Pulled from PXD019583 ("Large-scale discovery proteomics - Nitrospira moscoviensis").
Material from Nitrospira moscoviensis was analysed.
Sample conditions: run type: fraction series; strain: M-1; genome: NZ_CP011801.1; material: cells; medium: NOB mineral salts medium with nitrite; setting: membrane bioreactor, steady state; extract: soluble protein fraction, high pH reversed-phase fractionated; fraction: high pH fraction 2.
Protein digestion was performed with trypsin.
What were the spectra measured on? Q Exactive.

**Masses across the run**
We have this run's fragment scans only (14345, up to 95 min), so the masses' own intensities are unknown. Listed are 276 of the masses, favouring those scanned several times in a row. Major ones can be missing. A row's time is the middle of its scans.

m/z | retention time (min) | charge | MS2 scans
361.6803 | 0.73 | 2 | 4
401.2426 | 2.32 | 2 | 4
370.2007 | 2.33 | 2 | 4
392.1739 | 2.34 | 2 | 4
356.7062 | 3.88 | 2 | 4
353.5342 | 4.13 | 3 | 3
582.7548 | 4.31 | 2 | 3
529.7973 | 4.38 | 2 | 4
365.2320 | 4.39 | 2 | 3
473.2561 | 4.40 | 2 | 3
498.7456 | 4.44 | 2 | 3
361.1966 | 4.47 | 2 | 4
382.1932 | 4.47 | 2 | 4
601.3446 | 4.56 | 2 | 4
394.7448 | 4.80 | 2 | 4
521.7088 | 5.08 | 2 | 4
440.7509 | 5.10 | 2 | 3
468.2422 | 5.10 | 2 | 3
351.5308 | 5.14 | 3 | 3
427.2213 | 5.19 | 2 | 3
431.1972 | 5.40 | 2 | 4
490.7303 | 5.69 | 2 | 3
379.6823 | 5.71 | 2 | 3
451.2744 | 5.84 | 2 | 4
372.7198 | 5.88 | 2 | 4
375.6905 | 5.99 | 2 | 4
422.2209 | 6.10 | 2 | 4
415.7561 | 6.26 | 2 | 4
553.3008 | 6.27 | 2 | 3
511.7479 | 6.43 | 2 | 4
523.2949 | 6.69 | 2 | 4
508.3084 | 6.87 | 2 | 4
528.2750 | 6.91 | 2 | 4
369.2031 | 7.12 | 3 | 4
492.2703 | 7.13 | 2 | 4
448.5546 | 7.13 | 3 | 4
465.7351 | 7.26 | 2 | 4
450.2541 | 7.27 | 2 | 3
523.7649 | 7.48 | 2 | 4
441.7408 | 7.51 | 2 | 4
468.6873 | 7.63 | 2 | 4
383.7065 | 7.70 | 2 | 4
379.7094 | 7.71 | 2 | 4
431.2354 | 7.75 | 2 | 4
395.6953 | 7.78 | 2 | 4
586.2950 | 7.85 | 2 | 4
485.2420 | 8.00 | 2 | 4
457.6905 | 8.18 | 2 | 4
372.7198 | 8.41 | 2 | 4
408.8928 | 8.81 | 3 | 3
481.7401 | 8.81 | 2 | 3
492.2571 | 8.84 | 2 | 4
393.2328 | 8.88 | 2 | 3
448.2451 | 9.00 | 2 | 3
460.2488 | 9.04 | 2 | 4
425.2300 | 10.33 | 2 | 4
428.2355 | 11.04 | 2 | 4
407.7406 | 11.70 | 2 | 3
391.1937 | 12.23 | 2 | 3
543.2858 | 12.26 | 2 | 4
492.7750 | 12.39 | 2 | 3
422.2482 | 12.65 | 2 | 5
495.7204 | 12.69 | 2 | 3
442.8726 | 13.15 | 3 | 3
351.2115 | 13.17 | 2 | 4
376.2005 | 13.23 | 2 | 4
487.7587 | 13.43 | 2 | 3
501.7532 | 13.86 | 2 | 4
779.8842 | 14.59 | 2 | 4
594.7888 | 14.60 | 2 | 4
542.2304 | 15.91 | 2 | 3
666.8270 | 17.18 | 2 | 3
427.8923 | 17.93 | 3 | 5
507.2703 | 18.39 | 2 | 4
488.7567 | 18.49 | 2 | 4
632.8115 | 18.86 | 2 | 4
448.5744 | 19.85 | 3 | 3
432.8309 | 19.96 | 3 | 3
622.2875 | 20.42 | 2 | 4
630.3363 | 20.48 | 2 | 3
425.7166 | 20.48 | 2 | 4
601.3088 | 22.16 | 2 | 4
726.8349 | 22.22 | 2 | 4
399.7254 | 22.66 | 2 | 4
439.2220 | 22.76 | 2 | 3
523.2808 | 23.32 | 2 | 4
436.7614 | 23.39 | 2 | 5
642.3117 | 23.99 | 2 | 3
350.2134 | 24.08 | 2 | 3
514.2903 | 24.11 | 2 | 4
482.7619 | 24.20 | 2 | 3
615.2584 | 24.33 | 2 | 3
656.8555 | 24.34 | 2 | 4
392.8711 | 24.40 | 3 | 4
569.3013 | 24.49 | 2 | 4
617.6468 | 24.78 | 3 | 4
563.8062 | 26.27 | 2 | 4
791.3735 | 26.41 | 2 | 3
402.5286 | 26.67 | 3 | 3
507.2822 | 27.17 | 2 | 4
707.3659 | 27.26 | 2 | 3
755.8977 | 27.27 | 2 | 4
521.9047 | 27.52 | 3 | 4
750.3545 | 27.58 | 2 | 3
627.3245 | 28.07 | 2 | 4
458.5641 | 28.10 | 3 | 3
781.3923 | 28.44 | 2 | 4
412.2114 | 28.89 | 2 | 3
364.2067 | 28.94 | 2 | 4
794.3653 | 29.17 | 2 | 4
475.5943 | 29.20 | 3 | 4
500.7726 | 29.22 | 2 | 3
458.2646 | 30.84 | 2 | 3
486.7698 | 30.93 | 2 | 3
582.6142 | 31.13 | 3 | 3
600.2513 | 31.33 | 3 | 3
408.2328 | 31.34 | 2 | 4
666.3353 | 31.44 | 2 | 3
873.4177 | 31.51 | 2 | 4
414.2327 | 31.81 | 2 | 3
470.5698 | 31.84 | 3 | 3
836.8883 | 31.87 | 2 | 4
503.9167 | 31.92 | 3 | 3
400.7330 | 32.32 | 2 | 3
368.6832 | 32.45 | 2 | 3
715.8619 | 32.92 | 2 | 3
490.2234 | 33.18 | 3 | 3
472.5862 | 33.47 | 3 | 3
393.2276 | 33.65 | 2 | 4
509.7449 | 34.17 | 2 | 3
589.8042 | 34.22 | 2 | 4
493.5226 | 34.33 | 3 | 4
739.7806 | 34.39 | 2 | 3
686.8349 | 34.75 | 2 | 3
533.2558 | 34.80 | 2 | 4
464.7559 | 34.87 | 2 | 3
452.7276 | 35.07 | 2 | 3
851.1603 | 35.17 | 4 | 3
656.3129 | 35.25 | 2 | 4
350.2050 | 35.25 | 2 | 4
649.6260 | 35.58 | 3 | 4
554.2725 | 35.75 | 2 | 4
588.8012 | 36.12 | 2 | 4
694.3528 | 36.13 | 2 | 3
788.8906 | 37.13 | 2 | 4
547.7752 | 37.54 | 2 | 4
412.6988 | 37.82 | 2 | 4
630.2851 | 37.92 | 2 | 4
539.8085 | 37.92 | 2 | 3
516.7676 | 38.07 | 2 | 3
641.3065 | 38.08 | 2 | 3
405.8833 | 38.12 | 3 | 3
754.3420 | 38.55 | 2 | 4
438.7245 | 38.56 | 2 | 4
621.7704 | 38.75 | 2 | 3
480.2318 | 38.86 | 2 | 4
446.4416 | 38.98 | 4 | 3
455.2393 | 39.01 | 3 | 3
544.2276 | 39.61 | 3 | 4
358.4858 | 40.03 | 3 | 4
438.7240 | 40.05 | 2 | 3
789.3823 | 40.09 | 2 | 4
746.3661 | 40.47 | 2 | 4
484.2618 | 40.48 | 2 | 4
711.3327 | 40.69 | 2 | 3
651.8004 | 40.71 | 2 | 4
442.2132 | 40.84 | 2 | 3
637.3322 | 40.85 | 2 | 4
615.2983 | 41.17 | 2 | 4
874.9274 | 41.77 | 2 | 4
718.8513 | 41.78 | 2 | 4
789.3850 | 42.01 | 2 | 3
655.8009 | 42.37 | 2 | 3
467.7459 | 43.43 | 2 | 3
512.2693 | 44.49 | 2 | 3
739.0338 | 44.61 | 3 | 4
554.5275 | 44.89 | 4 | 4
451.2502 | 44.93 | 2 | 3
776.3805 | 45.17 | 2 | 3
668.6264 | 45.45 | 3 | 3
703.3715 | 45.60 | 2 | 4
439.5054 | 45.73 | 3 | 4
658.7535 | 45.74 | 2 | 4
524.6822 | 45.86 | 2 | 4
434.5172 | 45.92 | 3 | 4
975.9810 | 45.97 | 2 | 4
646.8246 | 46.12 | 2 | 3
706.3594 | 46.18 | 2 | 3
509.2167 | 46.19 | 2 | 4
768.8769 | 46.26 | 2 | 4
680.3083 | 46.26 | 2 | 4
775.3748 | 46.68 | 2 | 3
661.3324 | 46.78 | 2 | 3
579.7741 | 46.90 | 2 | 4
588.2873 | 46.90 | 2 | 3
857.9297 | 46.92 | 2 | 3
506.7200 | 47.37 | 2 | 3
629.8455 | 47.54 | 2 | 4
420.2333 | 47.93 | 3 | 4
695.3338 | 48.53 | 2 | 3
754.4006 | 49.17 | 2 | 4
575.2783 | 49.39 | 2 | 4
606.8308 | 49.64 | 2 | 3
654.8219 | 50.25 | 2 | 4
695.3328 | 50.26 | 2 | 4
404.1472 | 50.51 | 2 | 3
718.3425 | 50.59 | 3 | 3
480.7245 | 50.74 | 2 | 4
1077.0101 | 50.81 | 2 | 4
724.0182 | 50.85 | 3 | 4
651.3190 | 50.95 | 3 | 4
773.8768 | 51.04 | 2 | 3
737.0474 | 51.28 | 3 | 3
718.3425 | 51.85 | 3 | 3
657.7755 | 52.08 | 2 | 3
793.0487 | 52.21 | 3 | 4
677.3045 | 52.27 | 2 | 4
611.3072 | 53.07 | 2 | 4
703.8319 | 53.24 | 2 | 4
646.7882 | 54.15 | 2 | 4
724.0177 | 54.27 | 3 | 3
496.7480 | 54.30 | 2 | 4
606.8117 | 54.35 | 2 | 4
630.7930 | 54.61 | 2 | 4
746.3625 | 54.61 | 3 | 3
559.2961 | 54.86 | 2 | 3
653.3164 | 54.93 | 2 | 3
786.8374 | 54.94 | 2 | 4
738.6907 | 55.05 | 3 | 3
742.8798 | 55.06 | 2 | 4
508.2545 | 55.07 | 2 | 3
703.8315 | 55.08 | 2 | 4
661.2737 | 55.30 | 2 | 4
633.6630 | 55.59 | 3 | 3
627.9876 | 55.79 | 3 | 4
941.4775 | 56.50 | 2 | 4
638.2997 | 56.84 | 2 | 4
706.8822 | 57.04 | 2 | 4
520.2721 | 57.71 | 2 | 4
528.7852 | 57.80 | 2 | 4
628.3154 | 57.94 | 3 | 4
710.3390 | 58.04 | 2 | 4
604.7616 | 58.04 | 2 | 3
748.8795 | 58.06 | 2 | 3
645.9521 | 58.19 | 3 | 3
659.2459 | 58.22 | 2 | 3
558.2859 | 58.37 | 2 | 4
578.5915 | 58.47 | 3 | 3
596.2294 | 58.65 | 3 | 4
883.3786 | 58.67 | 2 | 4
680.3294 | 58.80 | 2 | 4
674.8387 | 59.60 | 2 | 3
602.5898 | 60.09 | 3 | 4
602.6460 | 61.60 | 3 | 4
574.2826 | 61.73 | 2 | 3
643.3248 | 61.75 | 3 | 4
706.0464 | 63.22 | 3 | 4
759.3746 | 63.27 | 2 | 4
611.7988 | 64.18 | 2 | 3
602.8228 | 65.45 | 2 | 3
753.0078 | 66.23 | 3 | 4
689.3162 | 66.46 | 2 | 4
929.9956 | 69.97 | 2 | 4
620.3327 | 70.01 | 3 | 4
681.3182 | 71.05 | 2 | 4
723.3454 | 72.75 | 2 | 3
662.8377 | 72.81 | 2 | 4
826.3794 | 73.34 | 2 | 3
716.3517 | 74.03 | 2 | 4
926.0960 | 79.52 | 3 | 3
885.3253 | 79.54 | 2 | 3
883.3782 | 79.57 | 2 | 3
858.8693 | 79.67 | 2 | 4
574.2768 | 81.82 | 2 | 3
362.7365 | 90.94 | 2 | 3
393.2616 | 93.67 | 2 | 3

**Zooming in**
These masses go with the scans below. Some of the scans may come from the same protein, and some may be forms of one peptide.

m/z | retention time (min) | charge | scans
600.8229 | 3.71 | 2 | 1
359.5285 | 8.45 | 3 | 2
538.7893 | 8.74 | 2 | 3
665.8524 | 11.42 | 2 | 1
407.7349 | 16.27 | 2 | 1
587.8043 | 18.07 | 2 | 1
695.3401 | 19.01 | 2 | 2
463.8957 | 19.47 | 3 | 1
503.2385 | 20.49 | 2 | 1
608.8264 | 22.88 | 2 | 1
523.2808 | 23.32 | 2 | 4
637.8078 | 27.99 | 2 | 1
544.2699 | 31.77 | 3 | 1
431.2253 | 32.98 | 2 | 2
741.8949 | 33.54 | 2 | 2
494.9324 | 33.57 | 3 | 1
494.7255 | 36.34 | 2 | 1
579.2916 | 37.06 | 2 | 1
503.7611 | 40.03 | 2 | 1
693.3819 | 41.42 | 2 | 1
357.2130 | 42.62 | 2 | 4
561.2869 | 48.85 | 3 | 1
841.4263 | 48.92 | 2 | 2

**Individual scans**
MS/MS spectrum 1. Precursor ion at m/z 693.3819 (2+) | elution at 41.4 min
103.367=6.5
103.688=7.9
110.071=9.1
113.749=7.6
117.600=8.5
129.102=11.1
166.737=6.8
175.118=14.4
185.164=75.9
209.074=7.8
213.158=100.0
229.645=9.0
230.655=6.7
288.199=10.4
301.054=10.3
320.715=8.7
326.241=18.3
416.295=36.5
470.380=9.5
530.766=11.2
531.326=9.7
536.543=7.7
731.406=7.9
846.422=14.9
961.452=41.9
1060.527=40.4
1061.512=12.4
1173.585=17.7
Fragment matches: y1-H2O 129.10 | a2 185.16 | b2 213.16 | b3 326.24 | y3 416.30 | y9++ 530.77 | y4 531.33 | y6 731.41 | y7 846.42 | y8 961.45 | y9 1060.53 | y10 1173.59
Shortlist:
1. VLIVDDEADIRK 99%

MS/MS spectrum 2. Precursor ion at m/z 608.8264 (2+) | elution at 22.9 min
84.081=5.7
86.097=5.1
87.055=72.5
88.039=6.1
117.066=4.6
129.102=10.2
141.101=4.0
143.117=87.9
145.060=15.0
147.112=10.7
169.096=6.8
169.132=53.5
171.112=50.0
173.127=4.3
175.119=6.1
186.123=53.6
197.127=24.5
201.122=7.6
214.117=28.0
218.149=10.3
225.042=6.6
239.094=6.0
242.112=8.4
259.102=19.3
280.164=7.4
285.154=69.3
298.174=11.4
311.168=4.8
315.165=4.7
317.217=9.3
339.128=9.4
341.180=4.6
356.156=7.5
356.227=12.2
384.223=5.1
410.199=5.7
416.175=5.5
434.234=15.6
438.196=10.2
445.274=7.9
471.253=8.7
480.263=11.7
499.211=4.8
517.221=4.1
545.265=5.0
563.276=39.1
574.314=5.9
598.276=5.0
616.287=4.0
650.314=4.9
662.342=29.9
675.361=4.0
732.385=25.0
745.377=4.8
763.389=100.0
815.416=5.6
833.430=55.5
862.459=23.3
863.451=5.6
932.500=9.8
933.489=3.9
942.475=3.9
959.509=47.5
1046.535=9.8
Fragment matches: Imm-K-NH3 84.08 | Imm-N 87.06 | y1-H2O 129.10 | a2 143.12 | y1 147.11 | b2 171.11 | y2-NH3 201.12 | y2 218.15 | b3 285.15 | internal-NVT 315.17 | y3 317.22 | a4 356.23 | b4 384.22 | internal-GTEQ 416.18 | y4 445.27 | y5 574.31 | y6 675.36 | y7 732.39 | y8-H2O 815.42 | y8 833.43 | y9 932.50 | y10 1046.54
Shortlist:
1. AVNVTGTEQVAK 99%
Likely co-fragmented peptide: SGNPVTVETTGR (2+), giving b2 145.06 | y1 175.12 | b3 259.10 | b4 356.16 | y4 434.23 | y5 563.28 | y6 662.34 | y7 763.39 | y8 862.46 | y9 959.51

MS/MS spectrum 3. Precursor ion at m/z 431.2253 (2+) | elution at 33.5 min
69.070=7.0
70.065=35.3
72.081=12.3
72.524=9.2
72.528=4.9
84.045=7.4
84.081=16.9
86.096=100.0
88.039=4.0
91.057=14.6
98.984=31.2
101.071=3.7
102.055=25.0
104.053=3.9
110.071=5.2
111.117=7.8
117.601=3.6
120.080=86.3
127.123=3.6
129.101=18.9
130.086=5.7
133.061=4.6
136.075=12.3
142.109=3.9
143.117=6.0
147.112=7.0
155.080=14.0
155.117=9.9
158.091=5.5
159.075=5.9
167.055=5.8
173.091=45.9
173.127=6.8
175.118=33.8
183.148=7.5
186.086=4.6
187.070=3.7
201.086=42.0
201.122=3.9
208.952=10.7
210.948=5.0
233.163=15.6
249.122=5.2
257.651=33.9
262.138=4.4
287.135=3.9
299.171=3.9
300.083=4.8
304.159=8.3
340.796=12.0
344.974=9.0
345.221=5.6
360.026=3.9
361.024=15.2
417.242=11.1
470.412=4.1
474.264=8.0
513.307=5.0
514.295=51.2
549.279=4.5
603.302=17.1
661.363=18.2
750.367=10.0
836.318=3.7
Fragment matches: Imm-P 70.07 | Imm-E-H2O 84.05 | Imm-L/I 86.10 | Imm-E 102.06 | Imm-F 120.08 | y1-NH3 158.09 | a2 173.09 | y1 175.12 | b2 201.09 | y4++ 257.65 | y2-NH3 287.14 | y2 304.16 | y3 417.24 | y4 514.30 | y5 661.36
Shortlist:
1. AEFPIER 85%

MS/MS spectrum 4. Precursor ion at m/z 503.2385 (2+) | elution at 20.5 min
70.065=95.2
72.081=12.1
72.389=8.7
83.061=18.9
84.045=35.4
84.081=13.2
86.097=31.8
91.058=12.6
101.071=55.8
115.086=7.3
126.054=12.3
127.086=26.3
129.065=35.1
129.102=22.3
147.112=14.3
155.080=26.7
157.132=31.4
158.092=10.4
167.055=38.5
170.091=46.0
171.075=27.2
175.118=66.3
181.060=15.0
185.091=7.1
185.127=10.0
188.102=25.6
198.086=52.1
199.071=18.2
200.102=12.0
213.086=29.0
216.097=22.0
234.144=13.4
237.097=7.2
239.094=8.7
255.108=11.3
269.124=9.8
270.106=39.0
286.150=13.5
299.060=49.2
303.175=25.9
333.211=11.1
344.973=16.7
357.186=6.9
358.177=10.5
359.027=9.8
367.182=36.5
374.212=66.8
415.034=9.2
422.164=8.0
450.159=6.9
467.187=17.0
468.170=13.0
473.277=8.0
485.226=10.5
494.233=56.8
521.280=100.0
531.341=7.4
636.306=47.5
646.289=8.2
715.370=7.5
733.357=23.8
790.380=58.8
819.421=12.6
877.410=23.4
Fragment matches: Imm-P 70.07 | Imm-Q-NH3 84.05 | a1 101.07 | internal-GP-CO 127.09 | internal-GP 155.08 | y1-NH3 158.09 | y1 175.12 | internal-PD-CO 185.09 | a2 188.10 | b2-H2O 198.09 | b2-NH3 199.07 | internal-AQ 200.10 | internal-PD 213.09 | b2 216.10 | b3-H2O 255.11 | internal-GPD 270.11 | y2-NH3 286.15 | y2 303.18 | y3-NH3 357.19 | y6-H2O++ 358.18 | y6++ 367.18 | y3 374.21 | b5-H2O 467.19 | b5-NH3 468.17 | prec-H2O++ 494.23 | y4 521.28 | y5 636.31 | y6 733.36 | y7 790.38 | y8 877.41
Shortlist:
1. QSGPDFAQR 99%

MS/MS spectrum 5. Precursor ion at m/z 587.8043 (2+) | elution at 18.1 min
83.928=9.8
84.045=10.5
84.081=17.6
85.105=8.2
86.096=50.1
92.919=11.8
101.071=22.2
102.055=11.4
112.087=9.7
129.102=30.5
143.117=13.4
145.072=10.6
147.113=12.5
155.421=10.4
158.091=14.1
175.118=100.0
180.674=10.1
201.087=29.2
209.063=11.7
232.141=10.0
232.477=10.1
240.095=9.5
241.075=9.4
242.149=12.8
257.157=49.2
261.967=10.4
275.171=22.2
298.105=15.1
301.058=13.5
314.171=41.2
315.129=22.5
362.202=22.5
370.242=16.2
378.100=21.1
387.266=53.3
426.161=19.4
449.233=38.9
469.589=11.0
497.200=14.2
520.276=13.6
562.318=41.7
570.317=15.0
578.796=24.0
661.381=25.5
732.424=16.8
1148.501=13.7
Fragment matches: Imm-E-H2O 84.05 | Imm-K-NH3 84.08 | Imm-L/I 86.10 | a1 101.07 | Imm-E 102.06 | y1-H2O 129.10 | y1 147.11 | a2 158.09 | y3 275.17 | b3-NH3 298.11 | b3 315.13 | y4 362.20 | b4-NH3 426.16 | y5 449.23 | b5-NH3 497.20 | y6 562.32 | prec-H2O++ 578.80 | y7 661.38 | y8 732.42
Shortlist:
1. QGEQAVLSSGAK 99%

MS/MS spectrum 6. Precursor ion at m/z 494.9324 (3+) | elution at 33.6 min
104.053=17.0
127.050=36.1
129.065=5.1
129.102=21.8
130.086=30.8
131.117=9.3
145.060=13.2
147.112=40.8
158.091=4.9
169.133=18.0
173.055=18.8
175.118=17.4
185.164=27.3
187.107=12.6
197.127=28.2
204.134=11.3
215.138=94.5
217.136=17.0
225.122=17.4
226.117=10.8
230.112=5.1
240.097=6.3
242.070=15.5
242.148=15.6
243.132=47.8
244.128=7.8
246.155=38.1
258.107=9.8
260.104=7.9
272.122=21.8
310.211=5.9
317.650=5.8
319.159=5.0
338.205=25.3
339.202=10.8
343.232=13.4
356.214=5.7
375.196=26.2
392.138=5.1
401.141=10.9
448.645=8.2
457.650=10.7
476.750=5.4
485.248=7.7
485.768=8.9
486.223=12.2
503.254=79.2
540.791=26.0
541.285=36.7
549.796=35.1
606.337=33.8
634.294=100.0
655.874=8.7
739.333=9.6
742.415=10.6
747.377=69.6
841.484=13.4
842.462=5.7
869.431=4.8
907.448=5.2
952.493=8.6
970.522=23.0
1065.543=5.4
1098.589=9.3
Fragment matches: y1-H2O 129.10 | y1-NH3 130.09 | a2 145.06 | y1 147.11 | b2 173.06 | a3 244.13 | b3 272.12 | y3 343.23 | y8++ 485.77 | y9-H2O++ 540.79 | y9-NH3++ 541.29 | y9++ 549.80 | y10++ 606.34 | y11++ 655.87 | y6 742.42 | y7 841.48 | y8 970.52 | y9 1098.59
Shortlist:
1. GDVIQEVNREPVK 99%
Likely co-fragmented peptide: ELLMQEAR (2+), giving y1 175.12 | b2 243.13 | y2 246.16 | b3 356.21 | y3 375.20 | y4 503.25 | y5 634.29 | y6 747.38

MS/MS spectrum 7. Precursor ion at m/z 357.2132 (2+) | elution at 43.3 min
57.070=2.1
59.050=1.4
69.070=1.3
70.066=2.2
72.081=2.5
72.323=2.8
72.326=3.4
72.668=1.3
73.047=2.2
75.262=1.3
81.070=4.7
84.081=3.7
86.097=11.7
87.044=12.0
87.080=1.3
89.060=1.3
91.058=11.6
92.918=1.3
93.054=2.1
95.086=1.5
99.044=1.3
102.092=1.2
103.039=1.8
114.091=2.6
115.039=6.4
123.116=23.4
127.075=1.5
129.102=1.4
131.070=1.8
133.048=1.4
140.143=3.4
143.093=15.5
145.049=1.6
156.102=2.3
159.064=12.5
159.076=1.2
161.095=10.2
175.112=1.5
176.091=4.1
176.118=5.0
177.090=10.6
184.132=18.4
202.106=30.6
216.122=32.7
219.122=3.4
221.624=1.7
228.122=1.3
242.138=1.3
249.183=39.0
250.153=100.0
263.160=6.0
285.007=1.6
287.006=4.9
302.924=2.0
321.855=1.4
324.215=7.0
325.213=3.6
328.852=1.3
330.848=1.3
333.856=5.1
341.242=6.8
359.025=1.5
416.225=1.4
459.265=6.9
Fragment matches: -
Shortlist: unassigned

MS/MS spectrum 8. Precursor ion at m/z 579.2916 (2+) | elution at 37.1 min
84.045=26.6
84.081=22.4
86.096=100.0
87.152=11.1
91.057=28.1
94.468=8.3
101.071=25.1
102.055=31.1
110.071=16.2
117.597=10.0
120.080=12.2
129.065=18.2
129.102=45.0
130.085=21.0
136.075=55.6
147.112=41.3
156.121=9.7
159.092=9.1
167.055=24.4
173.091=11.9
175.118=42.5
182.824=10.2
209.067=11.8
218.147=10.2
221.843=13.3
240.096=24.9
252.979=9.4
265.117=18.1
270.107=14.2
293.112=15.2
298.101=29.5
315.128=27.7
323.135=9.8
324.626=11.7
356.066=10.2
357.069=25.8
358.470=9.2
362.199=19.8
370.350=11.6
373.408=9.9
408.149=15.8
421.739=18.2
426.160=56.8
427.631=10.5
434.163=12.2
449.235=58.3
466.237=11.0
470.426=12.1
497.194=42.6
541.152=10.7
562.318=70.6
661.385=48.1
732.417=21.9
Relative to scan 5, this peptide measures about 17.03 Da lighter. Shared peaks include that scan's y1, y4, y5, y6, y7 and y8. Shifted by that mass: scan 5's b3 to 298.10.
Fragment matches: a1 84.05 | Imm-K-NH3 84.08 | Imm-L/I 86.10 | Imm-Q 101.07 | Imm-E 102.06 | internal-GA 129.07 | y1-H2O 129.10 | y1-NH3 130.09 | y1 147.11 | y2 218.15 | a3 270.11 | b3 298.10 | internal-GEQ 315.13 | y4 362.20 | b4-H2O 408.15 | y9-H2O++ 421.74 | b4 426.16 | y5 449.24 | b5 497.19 | y6 562.32 | y7 661.39 | y8 732.42
Shortlist:
1. (-17.03)-QGEQAVLSSGAK 99%

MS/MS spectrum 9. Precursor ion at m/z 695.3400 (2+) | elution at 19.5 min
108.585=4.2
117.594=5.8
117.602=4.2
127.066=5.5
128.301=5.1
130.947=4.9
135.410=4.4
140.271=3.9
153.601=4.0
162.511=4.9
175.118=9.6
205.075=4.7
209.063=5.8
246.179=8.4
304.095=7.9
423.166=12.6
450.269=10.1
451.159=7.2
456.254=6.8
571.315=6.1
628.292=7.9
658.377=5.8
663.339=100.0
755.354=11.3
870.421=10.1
Fragment matches: y1 175.12 | b4 456.25 | y5-CH4SO 571.32 | prec-CH4SO++ 663.34 | b7 755.35
Shortlist:
1. VAERPSDEM(+15.99)LAR 90%

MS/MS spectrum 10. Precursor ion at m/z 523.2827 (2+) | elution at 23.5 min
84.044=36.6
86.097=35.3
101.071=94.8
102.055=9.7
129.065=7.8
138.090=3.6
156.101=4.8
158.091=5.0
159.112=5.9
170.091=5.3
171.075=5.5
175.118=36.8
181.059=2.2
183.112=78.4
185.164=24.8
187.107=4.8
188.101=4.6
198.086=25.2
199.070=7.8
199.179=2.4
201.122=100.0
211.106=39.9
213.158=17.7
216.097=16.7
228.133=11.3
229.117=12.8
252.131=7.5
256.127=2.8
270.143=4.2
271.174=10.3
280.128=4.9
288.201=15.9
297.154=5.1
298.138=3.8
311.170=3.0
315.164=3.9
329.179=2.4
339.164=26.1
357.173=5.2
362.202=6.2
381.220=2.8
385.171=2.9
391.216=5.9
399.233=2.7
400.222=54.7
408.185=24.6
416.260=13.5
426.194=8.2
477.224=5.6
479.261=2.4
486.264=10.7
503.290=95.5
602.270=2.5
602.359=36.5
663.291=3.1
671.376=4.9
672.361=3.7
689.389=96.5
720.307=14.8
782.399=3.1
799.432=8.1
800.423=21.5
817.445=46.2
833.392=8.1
Fragment matches: Imm-E-H2O 84.04 | Imm-L/I 86.10 | Imm-Q 101.07 | a1 102.06 | y1-NH3 158.09 | internal-SV-CO 159.11 | y1 175.12 | internal-SV 187.11 | internal-QS-CO 188.10 | internal-QS-H2O 198.09 | a2 201.12 | b2-H2O 211.11 | internal-QS 216.10 | internal-VQ 228.13 | b2 229.12 | y2-NH3 271.17 | y2 288.20 | internal-VQS-H2O 297.15 | internal-VQS 315.16 | a3 329.18 | b3-H2O 339.16 | b3 357.17 | y3-NH3 399.23 | y7-H2O++ 400.22 | y3 416.26 | b4-H2O 426.19 | y4-NH3 486.26 | y4 503.29 | y5 602.36 | y6-H2O 671.38 | y6-NH3 672.36 | y6 689.39 | y7-H2O 799.43 | y7-NH3 800.42 | y7 817.45
Shortlist:
1. EVQSVSQLR 99%

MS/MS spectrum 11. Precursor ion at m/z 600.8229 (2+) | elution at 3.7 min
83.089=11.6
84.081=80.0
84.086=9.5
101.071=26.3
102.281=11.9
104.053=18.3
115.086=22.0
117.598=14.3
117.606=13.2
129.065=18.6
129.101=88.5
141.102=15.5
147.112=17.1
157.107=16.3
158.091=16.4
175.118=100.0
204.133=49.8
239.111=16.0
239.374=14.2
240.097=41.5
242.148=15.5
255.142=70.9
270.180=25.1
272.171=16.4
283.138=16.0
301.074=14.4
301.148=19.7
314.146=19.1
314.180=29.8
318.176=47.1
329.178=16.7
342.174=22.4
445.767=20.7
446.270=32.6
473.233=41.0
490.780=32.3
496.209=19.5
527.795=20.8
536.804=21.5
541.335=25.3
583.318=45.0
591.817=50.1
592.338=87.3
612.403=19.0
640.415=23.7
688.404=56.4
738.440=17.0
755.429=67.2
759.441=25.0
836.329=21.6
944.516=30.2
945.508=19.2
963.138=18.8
Fragment matches: Imm-K-NH3 84.08 | a1 101.07 | y1-H2O 157.11 | y1-NH3 158.09 | y1 175.12 | b2-H2O 239.11 | b2-NH3 240.10 | b3 314.15 | internal-GTGL 329.18 | b5-NH3 496.21 | y11-H2O++ 527.80 | y11++ 536.80 | prec-H2O++ 591.82 | y7 688.40 | y8 759.44 | y10 944.52
Shortlist:
1. QQGQAGGTGLKR 99%

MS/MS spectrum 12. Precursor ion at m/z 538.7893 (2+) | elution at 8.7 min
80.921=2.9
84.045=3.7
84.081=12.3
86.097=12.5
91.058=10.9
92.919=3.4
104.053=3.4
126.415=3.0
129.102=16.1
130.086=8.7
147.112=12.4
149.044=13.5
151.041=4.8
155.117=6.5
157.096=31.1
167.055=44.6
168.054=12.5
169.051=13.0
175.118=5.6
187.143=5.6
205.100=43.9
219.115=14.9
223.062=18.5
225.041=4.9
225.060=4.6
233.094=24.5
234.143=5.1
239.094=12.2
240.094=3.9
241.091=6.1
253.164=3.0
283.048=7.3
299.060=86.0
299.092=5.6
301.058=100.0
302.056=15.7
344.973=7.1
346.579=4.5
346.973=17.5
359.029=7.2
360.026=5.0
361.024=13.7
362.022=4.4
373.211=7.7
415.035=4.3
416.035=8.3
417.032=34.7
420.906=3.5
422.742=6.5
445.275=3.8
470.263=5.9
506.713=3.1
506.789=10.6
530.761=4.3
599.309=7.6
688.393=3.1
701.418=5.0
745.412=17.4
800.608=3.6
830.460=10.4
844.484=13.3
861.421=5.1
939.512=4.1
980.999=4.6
Fragment matches: Imm-Q-NH3 84.05 | Imm-K-NH3 84.08 | Imm-M 104.05 | y1-H2O 129.10 | y1-NH3 130.09 | y1 147.11 | a2 205.10 | b2 233.09 | y7++ 373.21 | y8++ 422.74 | y4 445.28 | y6 688.39 | y7 745.41 | y8 844.48
Shortlist:
1. TMVGKDAQVK 99%

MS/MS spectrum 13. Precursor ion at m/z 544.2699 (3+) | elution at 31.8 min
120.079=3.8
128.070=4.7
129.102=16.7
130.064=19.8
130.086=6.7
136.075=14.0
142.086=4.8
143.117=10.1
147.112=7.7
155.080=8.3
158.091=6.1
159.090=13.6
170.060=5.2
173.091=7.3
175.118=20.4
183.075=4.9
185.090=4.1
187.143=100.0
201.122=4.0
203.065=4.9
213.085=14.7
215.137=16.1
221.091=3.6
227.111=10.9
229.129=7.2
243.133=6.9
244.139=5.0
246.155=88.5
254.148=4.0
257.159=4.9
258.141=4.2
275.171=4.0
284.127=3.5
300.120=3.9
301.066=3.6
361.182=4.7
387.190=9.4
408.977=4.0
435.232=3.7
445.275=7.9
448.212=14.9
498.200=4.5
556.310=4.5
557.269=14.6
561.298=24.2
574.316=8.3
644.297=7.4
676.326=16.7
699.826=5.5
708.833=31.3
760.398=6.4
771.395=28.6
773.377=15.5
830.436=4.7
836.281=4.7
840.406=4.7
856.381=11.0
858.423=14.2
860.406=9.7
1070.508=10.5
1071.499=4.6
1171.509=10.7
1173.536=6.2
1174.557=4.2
Fragment matches: y1-NH3 158.09 | y1 175.12 | internal-SP 185.09 | a2 187.14 | internal-IS 201.12 | internal-DS 203.07 | internal-PD 213.09 | b2 215.14 | y2-NH3 229.13 | internal-SR 244.14 | y2 246.16 | internal-DSP 300.12 | y3 361.18 | y7++ 387.19 | y4 448.21 | y5 561.30 | y6 676.33 | y13-H2O++ 699.83 | y13++ 708.83 | b7 771.40 | y7 773.38 | a8 830.44 | b8-H2O 840.41 | b8 858.42 | y8 860.41 | b10 1070.51 | y11 1173.54
Shortlist:
1. TISRPTDSPDISDAR 99%

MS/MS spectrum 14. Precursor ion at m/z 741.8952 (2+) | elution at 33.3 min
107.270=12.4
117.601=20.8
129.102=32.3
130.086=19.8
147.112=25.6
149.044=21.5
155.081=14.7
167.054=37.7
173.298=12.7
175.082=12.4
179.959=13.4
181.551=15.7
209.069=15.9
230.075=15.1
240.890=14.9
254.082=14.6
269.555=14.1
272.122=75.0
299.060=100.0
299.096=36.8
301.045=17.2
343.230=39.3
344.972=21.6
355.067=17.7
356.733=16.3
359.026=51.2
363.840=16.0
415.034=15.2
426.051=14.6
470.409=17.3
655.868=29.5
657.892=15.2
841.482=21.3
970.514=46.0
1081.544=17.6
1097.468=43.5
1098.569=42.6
Same neutral mass as scan 6, at another charge and at about the same time. Shared peaks include scan 6's b3, y1, y3, y7, y8, y9 and y11++.
Fragment matches: y1-H2O 129.10 | y1-NH3 130.09 | y1 147.11 | b3 272.12 | y3 343.23 | y11++ 655.87 | y7 841.48 | y8 970.51 | y9-NH3 1081.54 | y9 1098.57
Shortlist:
1. GDVIQEVNREPVK 99%

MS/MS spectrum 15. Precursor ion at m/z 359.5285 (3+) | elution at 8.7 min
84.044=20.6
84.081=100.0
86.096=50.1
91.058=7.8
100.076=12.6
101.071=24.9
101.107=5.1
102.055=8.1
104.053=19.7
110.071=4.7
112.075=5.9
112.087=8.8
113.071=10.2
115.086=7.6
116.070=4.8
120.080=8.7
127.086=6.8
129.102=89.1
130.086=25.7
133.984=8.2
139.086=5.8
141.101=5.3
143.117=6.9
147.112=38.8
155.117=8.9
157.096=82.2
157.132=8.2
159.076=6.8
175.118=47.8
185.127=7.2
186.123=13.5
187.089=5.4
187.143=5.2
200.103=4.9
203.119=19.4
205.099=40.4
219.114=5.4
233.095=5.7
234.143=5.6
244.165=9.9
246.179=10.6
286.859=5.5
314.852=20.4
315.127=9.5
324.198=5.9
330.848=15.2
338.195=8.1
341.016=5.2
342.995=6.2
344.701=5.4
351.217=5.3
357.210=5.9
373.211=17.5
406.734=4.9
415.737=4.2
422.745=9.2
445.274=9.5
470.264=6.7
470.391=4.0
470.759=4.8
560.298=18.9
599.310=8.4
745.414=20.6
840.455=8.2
Same neutral mass as scan 12, at another charge and at about the same time. Shared peaks include scan 12's b2, y1, y4, y7, y7++ and y8++.
Fragment matches: Imm-Q-NH3 84.04 | Imm-K-NH3 84.08 | Imm-Q 101.07 | Imm-K 101.11 | Imm-M 104.05 | y1-H2O 129.10 | y1-NH3 130.09 | y1 147.11 | a2 205.10 | b2 233.10 | y2 246.18 | internal-DAQ 315.13 | y6++ 344.70 | y3-NH3 357.21 | y7++ 373.21 | y8++ 422.75 | y4 445.27 | y5 560.30 | y7 745.41
Shortlist:
1. TMVGKDAQVK 99%

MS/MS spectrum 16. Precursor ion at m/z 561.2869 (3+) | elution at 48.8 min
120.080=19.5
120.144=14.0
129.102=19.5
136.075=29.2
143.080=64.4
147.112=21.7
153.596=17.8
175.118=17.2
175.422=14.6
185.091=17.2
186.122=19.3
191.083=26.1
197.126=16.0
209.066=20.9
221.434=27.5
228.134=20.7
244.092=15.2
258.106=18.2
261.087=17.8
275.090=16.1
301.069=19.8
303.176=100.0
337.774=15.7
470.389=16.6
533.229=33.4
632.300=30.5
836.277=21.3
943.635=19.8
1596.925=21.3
Fragment matches: b2 143.08 | y1 175.12 | y2 303.18 | y4 533.23 | y5 632.30
Shortlist:
1. AAQEQPVLNVVDDQR 90%

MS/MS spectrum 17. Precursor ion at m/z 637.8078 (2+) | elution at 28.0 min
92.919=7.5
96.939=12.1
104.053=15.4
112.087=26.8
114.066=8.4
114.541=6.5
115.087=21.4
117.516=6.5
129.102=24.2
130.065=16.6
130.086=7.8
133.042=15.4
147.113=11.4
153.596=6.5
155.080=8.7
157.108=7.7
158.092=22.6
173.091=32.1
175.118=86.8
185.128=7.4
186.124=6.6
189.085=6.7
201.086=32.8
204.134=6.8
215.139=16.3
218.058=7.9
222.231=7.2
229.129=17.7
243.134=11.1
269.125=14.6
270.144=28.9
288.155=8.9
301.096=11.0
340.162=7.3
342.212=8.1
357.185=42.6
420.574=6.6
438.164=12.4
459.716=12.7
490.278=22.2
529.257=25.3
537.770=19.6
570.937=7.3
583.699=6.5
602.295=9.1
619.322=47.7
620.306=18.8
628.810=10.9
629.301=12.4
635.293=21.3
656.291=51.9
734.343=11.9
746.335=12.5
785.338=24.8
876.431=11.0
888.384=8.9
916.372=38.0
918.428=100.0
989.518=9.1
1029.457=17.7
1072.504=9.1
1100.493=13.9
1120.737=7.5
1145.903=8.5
Fragment matches: Imm-M 104.05 | Imm-R-NH3 112.09 | y1-H2O 157.11 | y1-NH3 158.09 | a2 173.09 | y1 175.12 | internal-LA 185.13 | b2 201.09 | y2-NH3 229.13 | b3-NH3 340.16 | y3-NH3 342.21 | b3 357.19 | y8++ 459.72 | y4 490.28 | y9-NH3++ 529.26 | y9++ 537.77 | y10++ 602.30 | y5 619.32 | prec-H2O++ 628.81 | prec-NH3++ 629.30 | b6 656.29 | y6 734.34 | b7 785.34 | a8 888.38 | b8 916.37 | y8 918.43 | b9 1029.46 | a10 1072.50 | b10 1100.49
Shortlist:
1. AERPSDEMLAR 99%

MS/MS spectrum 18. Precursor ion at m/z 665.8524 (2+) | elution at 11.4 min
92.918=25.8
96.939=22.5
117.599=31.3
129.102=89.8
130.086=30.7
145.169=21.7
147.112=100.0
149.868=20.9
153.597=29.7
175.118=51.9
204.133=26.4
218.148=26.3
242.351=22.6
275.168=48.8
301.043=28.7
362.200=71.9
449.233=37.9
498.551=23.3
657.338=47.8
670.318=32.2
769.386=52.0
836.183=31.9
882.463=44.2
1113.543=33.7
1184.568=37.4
Compared with scan 5, the neutral mass is about 156.10 Da heavier. The peaks in common include that scan's y1, y3, y4 and y5.
Fragment matches: y1-H2O 129.10 | y1-NH3 130.09 | y1 147.11 | y2 218.15 | y3 275.17 | y4 362.20 | y5 449.23 | prec-NH3++ 657.34 | b6 670.32 | b7 769.39 | b8 882.46 | b11 1113.54
Shortlist:
1. RQGEQAVLSSGAK 99%

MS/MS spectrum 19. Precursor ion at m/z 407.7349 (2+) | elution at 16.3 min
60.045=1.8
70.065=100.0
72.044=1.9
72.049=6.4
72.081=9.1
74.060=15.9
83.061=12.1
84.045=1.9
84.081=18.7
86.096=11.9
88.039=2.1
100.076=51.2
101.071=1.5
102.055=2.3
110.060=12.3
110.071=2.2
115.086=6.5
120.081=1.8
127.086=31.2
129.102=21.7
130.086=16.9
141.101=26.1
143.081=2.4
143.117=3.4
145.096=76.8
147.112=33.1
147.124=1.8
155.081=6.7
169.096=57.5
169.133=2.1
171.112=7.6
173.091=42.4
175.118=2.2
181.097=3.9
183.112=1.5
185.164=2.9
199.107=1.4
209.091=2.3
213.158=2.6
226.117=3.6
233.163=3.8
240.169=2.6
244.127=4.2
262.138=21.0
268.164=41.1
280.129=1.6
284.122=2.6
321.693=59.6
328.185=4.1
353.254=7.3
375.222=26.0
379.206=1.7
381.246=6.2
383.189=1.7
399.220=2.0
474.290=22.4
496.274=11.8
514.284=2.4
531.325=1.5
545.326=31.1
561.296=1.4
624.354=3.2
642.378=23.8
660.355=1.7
Fragment matches: Imm-P 70.07 | Imm-V 72.08 | Imm-T 74.06 | Imm-K-NH3 84.08 | Imm-L/I 86.10 | Imm-D 88.04 | y1-H2O 129.10 | y1-NH3 130.09 | internal-PA-CO 141.10 | internal-AV-CO 143.12 | a2 145.10 | y1 147.11 | b2-H2O 155.08 | internal-PA 169.10 | internal-AV 171.11 | b2 173.09 | internal-TP-H2O 181.10 | internal-VL-CO 185.16 | internal-TP 199.11 | internal-VL 213.16 | y2-H2O 244.13 | y2 262.14 | internal-PAV 268.16 | y6++ 321.69 | internal-VLD 328.19 | y3 375.22 | internal-PAVL 381.25 | prec-NH3++ 399.22 | y4 474.29 | internal-PAVLD 496.27 | y5 545.33 | y6 642.38
Shortlist:
1. ATPAVLDK 99%

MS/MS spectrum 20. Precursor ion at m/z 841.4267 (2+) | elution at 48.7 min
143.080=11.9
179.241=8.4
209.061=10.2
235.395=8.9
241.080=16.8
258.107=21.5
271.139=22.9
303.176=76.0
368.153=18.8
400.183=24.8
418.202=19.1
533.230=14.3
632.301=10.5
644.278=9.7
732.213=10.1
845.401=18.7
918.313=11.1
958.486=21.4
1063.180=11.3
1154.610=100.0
The same neutral mass as scan 16, in a different charge state and at about the same time. Shared peaks include scan 16's b2, y2, y4 and y5.
Fragment matches: b2 143.08 | internal-QE 258.11 | b3 271.14 | y2 303.18 | b4 400.18 | y3 418.20 | y4 533.23 | y5 632.30 | y7 845.40 | y8 958.49 | y10 1154.61
Shortlist:
1. AAQEQPVLNVVDDQR 99%

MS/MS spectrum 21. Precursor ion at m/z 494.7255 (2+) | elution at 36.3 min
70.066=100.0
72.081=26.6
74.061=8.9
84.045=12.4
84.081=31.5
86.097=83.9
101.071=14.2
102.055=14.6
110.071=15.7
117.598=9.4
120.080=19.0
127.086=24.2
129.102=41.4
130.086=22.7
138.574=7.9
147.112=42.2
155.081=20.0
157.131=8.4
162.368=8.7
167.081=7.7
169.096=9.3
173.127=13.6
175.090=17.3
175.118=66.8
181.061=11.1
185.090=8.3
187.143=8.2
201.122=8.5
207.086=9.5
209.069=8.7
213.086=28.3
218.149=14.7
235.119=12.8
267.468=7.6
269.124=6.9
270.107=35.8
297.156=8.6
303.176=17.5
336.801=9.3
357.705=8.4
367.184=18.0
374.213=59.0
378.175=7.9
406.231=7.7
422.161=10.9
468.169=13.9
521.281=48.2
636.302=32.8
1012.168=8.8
Relative to scan 4, the neutral mass is about 17.03 Da lighter. The peaks in common include scan 4's y1, y2, y3, y4, y5 and y6++.
Fragment matches: Imm-P 70.07 | a1 84.05 | Imm-Q 101.07 | Imm-F 120.08 | y1 175.12 | b2-H2O 181.06 | internal-GPD 270.11 | y2 303.18 | y6++ 367.18 | y3 374.21 | b5 468.17 | y4 521.28 | y5 636.30
Shortlist:
1. (-17.03)-QSGPDFAQR 99%

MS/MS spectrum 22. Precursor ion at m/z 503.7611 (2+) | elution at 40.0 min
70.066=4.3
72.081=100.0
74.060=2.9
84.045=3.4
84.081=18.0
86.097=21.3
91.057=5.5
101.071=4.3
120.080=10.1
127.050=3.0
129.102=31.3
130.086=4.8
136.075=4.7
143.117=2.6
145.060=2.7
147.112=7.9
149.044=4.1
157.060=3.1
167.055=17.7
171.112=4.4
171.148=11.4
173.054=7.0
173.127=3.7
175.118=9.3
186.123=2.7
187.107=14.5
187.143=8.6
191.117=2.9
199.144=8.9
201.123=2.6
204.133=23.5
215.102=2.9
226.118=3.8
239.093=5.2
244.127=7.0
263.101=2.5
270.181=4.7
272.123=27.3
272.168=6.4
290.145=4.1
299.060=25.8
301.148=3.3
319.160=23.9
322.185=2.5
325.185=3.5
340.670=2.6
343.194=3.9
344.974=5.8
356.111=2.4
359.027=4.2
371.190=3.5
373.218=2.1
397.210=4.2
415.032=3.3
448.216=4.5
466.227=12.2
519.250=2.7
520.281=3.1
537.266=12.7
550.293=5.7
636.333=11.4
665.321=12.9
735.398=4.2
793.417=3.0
Fragment matches: Imm-V 72.08 | Imm-K-NH3 84.08 | Imm-F 120.08 | y1-H2O 129.10 | y1-NH3 130.09 | internal-VA-CO 143.12 | a2 145.06 | y1 147.11 | internal-VA 171.11 | internal-VV-CO 171.15 | b2 173.05 | y2-H2O 186.12 | y2-NH3 187.11 | internal-VV 199.14 | y2 204.13 | internal-DV 215.10 | a3 244.13 | internal-FN(+0.98) 263.10 | internal-VVA 270.18 | b3 272.12 | y3-H2O 301.15 | y3 319.16 | a4 343.19 | b4 371.19 | y4-H2O 448.22 | y4 466.23 | y5 537.27 | y6 636.33 | y7 735.40
Shortlist:
1. GDVVVAFN(+0.98)GK 99%

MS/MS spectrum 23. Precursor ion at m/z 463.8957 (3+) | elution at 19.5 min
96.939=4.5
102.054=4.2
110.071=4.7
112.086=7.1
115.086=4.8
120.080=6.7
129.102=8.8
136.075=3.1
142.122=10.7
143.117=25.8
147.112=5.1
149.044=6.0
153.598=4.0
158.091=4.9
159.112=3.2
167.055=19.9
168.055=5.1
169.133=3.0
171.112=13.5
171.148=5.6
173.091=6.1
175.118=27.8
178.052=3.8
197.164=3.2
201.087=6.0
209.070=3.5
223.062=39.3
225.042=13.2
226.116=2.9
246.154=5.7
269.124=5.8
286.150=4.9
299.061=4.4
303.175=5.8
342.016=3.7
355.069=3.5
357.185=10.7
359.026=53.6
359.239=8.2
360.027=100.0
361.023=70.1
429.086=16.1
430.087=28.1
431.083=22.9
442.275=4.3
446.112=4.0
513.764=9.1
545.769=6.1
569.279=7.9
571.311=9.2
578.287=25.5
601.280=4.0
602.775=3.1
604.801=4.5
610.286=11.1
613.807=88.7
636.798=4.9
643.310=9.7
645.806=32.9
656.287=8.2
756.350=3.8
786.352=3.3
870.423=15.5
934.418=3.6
Fragment matches: Imm-E 102.05 | Imm-R-NH3 112.09 | a2 143.12 | y1-NH3 158.09 | b2 171.11 | y1 175.12 | y2 246.15 | y3 359.24 | y4-CH4SO 442.28 | y9-CH4SO++ 513.76 | y9++ 545.77 | y10-CH4SO++ 578.29 | y10-H2O++ 601.28 | y10++ 610.29 | y11-CH4SO++ 613.81 | y11-H2O++ 636.80 | y11++ 645.81 | y8-CH4SO 870.42 | y8 934.42
Shortlist:
1. VAERPSDEM(+15.99)LAR 99%

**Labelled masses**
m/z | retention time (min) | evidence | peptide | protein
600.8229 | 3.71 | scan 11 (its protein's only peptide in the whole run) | QQGQAGGTGLKR | Putative Response regulator, CheY like (Modular protein) (A0A0K2GE55) (rests on one peptide)
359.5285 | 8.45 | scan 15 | TMVGKDAQVK | htrA
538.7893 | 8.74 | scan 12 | TMVGKDAQVK | htrA
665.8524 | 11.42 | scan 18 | RQGEQAVLSSGAK | rfbD
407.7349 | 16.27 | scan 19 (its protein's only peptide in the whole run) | ATPAVLDK | Putative Quinol-cytochrome c reductase, FeS subunit, modulated with PRC-barrel (Modular protein) (A0A0K2G8A8) (rests on one peptide)
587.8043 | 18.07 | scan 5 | QGEQAVLSSGAK | rfbD
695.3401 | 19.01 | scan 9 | VAERPSDEM(+15.99)LAR | htrA
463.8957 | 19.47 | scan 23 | VAERPSDEM(+15.99)LAR | htrA
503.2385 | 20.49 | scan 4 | QSGPDFAQR | Putative O-methyltransferase, family 2 (A0A0K2GGH7)
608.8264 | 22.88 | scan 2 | AVNVTGTEQVAK | rfbD
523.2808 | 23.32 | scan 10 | EVQSVSQLR | htrA
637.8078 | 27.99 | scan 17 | AERPSDEMLAR | htrA
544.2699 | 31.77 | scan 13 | TISRPTDSPDISDAR | Nitroreductase domain-containing protein (A0A0K2GD22)
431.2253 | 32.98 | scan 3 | AEFPIER | Nitroreductase domain-containing protein (A0A0K2GD22)
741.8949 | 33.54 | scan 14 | GDVIQEVNREPVK | htrA
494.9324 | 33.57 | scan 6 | GDVIQEVNREPVK | htrA
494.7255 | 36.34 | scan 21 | (-17.03)-QSGPDFAQR | Putative O-methyltransferase, family 2 (A0A0K2GGH7)
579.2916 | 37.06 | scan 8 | (-17.03)-QGEQAVLSSGAK | rfbD
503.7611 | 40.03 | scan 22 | GDVVVAFN(+0.98)GK | htrA
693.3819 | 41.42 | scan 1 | VLIVDDEADIRK | Putative Response regulator, CheY-like (A0A0K2GHP0)
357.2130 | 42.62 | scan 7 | unlabelled | -
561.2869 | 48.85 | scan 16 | AAQEQPVLNVVDDQR | rfbD
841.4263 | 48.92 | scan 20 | AAQEQPVLNVVDDQR | rfbD

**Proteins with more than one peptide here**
- Scans 2, 5, 8, 16, 18 and 20: 4 peptides of dTDP-4-dehydrorhamnose reductase (rfbD, A0A0K2GG00). These scans cover residues 73-84, 127-139 and 163-177 of its 283 residues.
- Scans 3 and 13: 2 peptides of Nitroreductase domain-containing protein (NITMOv2_2442, A0A0K2GD22). These scans cover residues 164-170 and 337-351 of its 595 residues.
- Scans 6, 9, 10, 12, 14, 15, 17, 22 and 23: 6 peptides of Putative periplasmic serine endoprotease DegP-like (htrA, A0A0K2GGK4). These scans cover residues 334-352, 358-367, 381-392 and 456-468 of its 504 residues.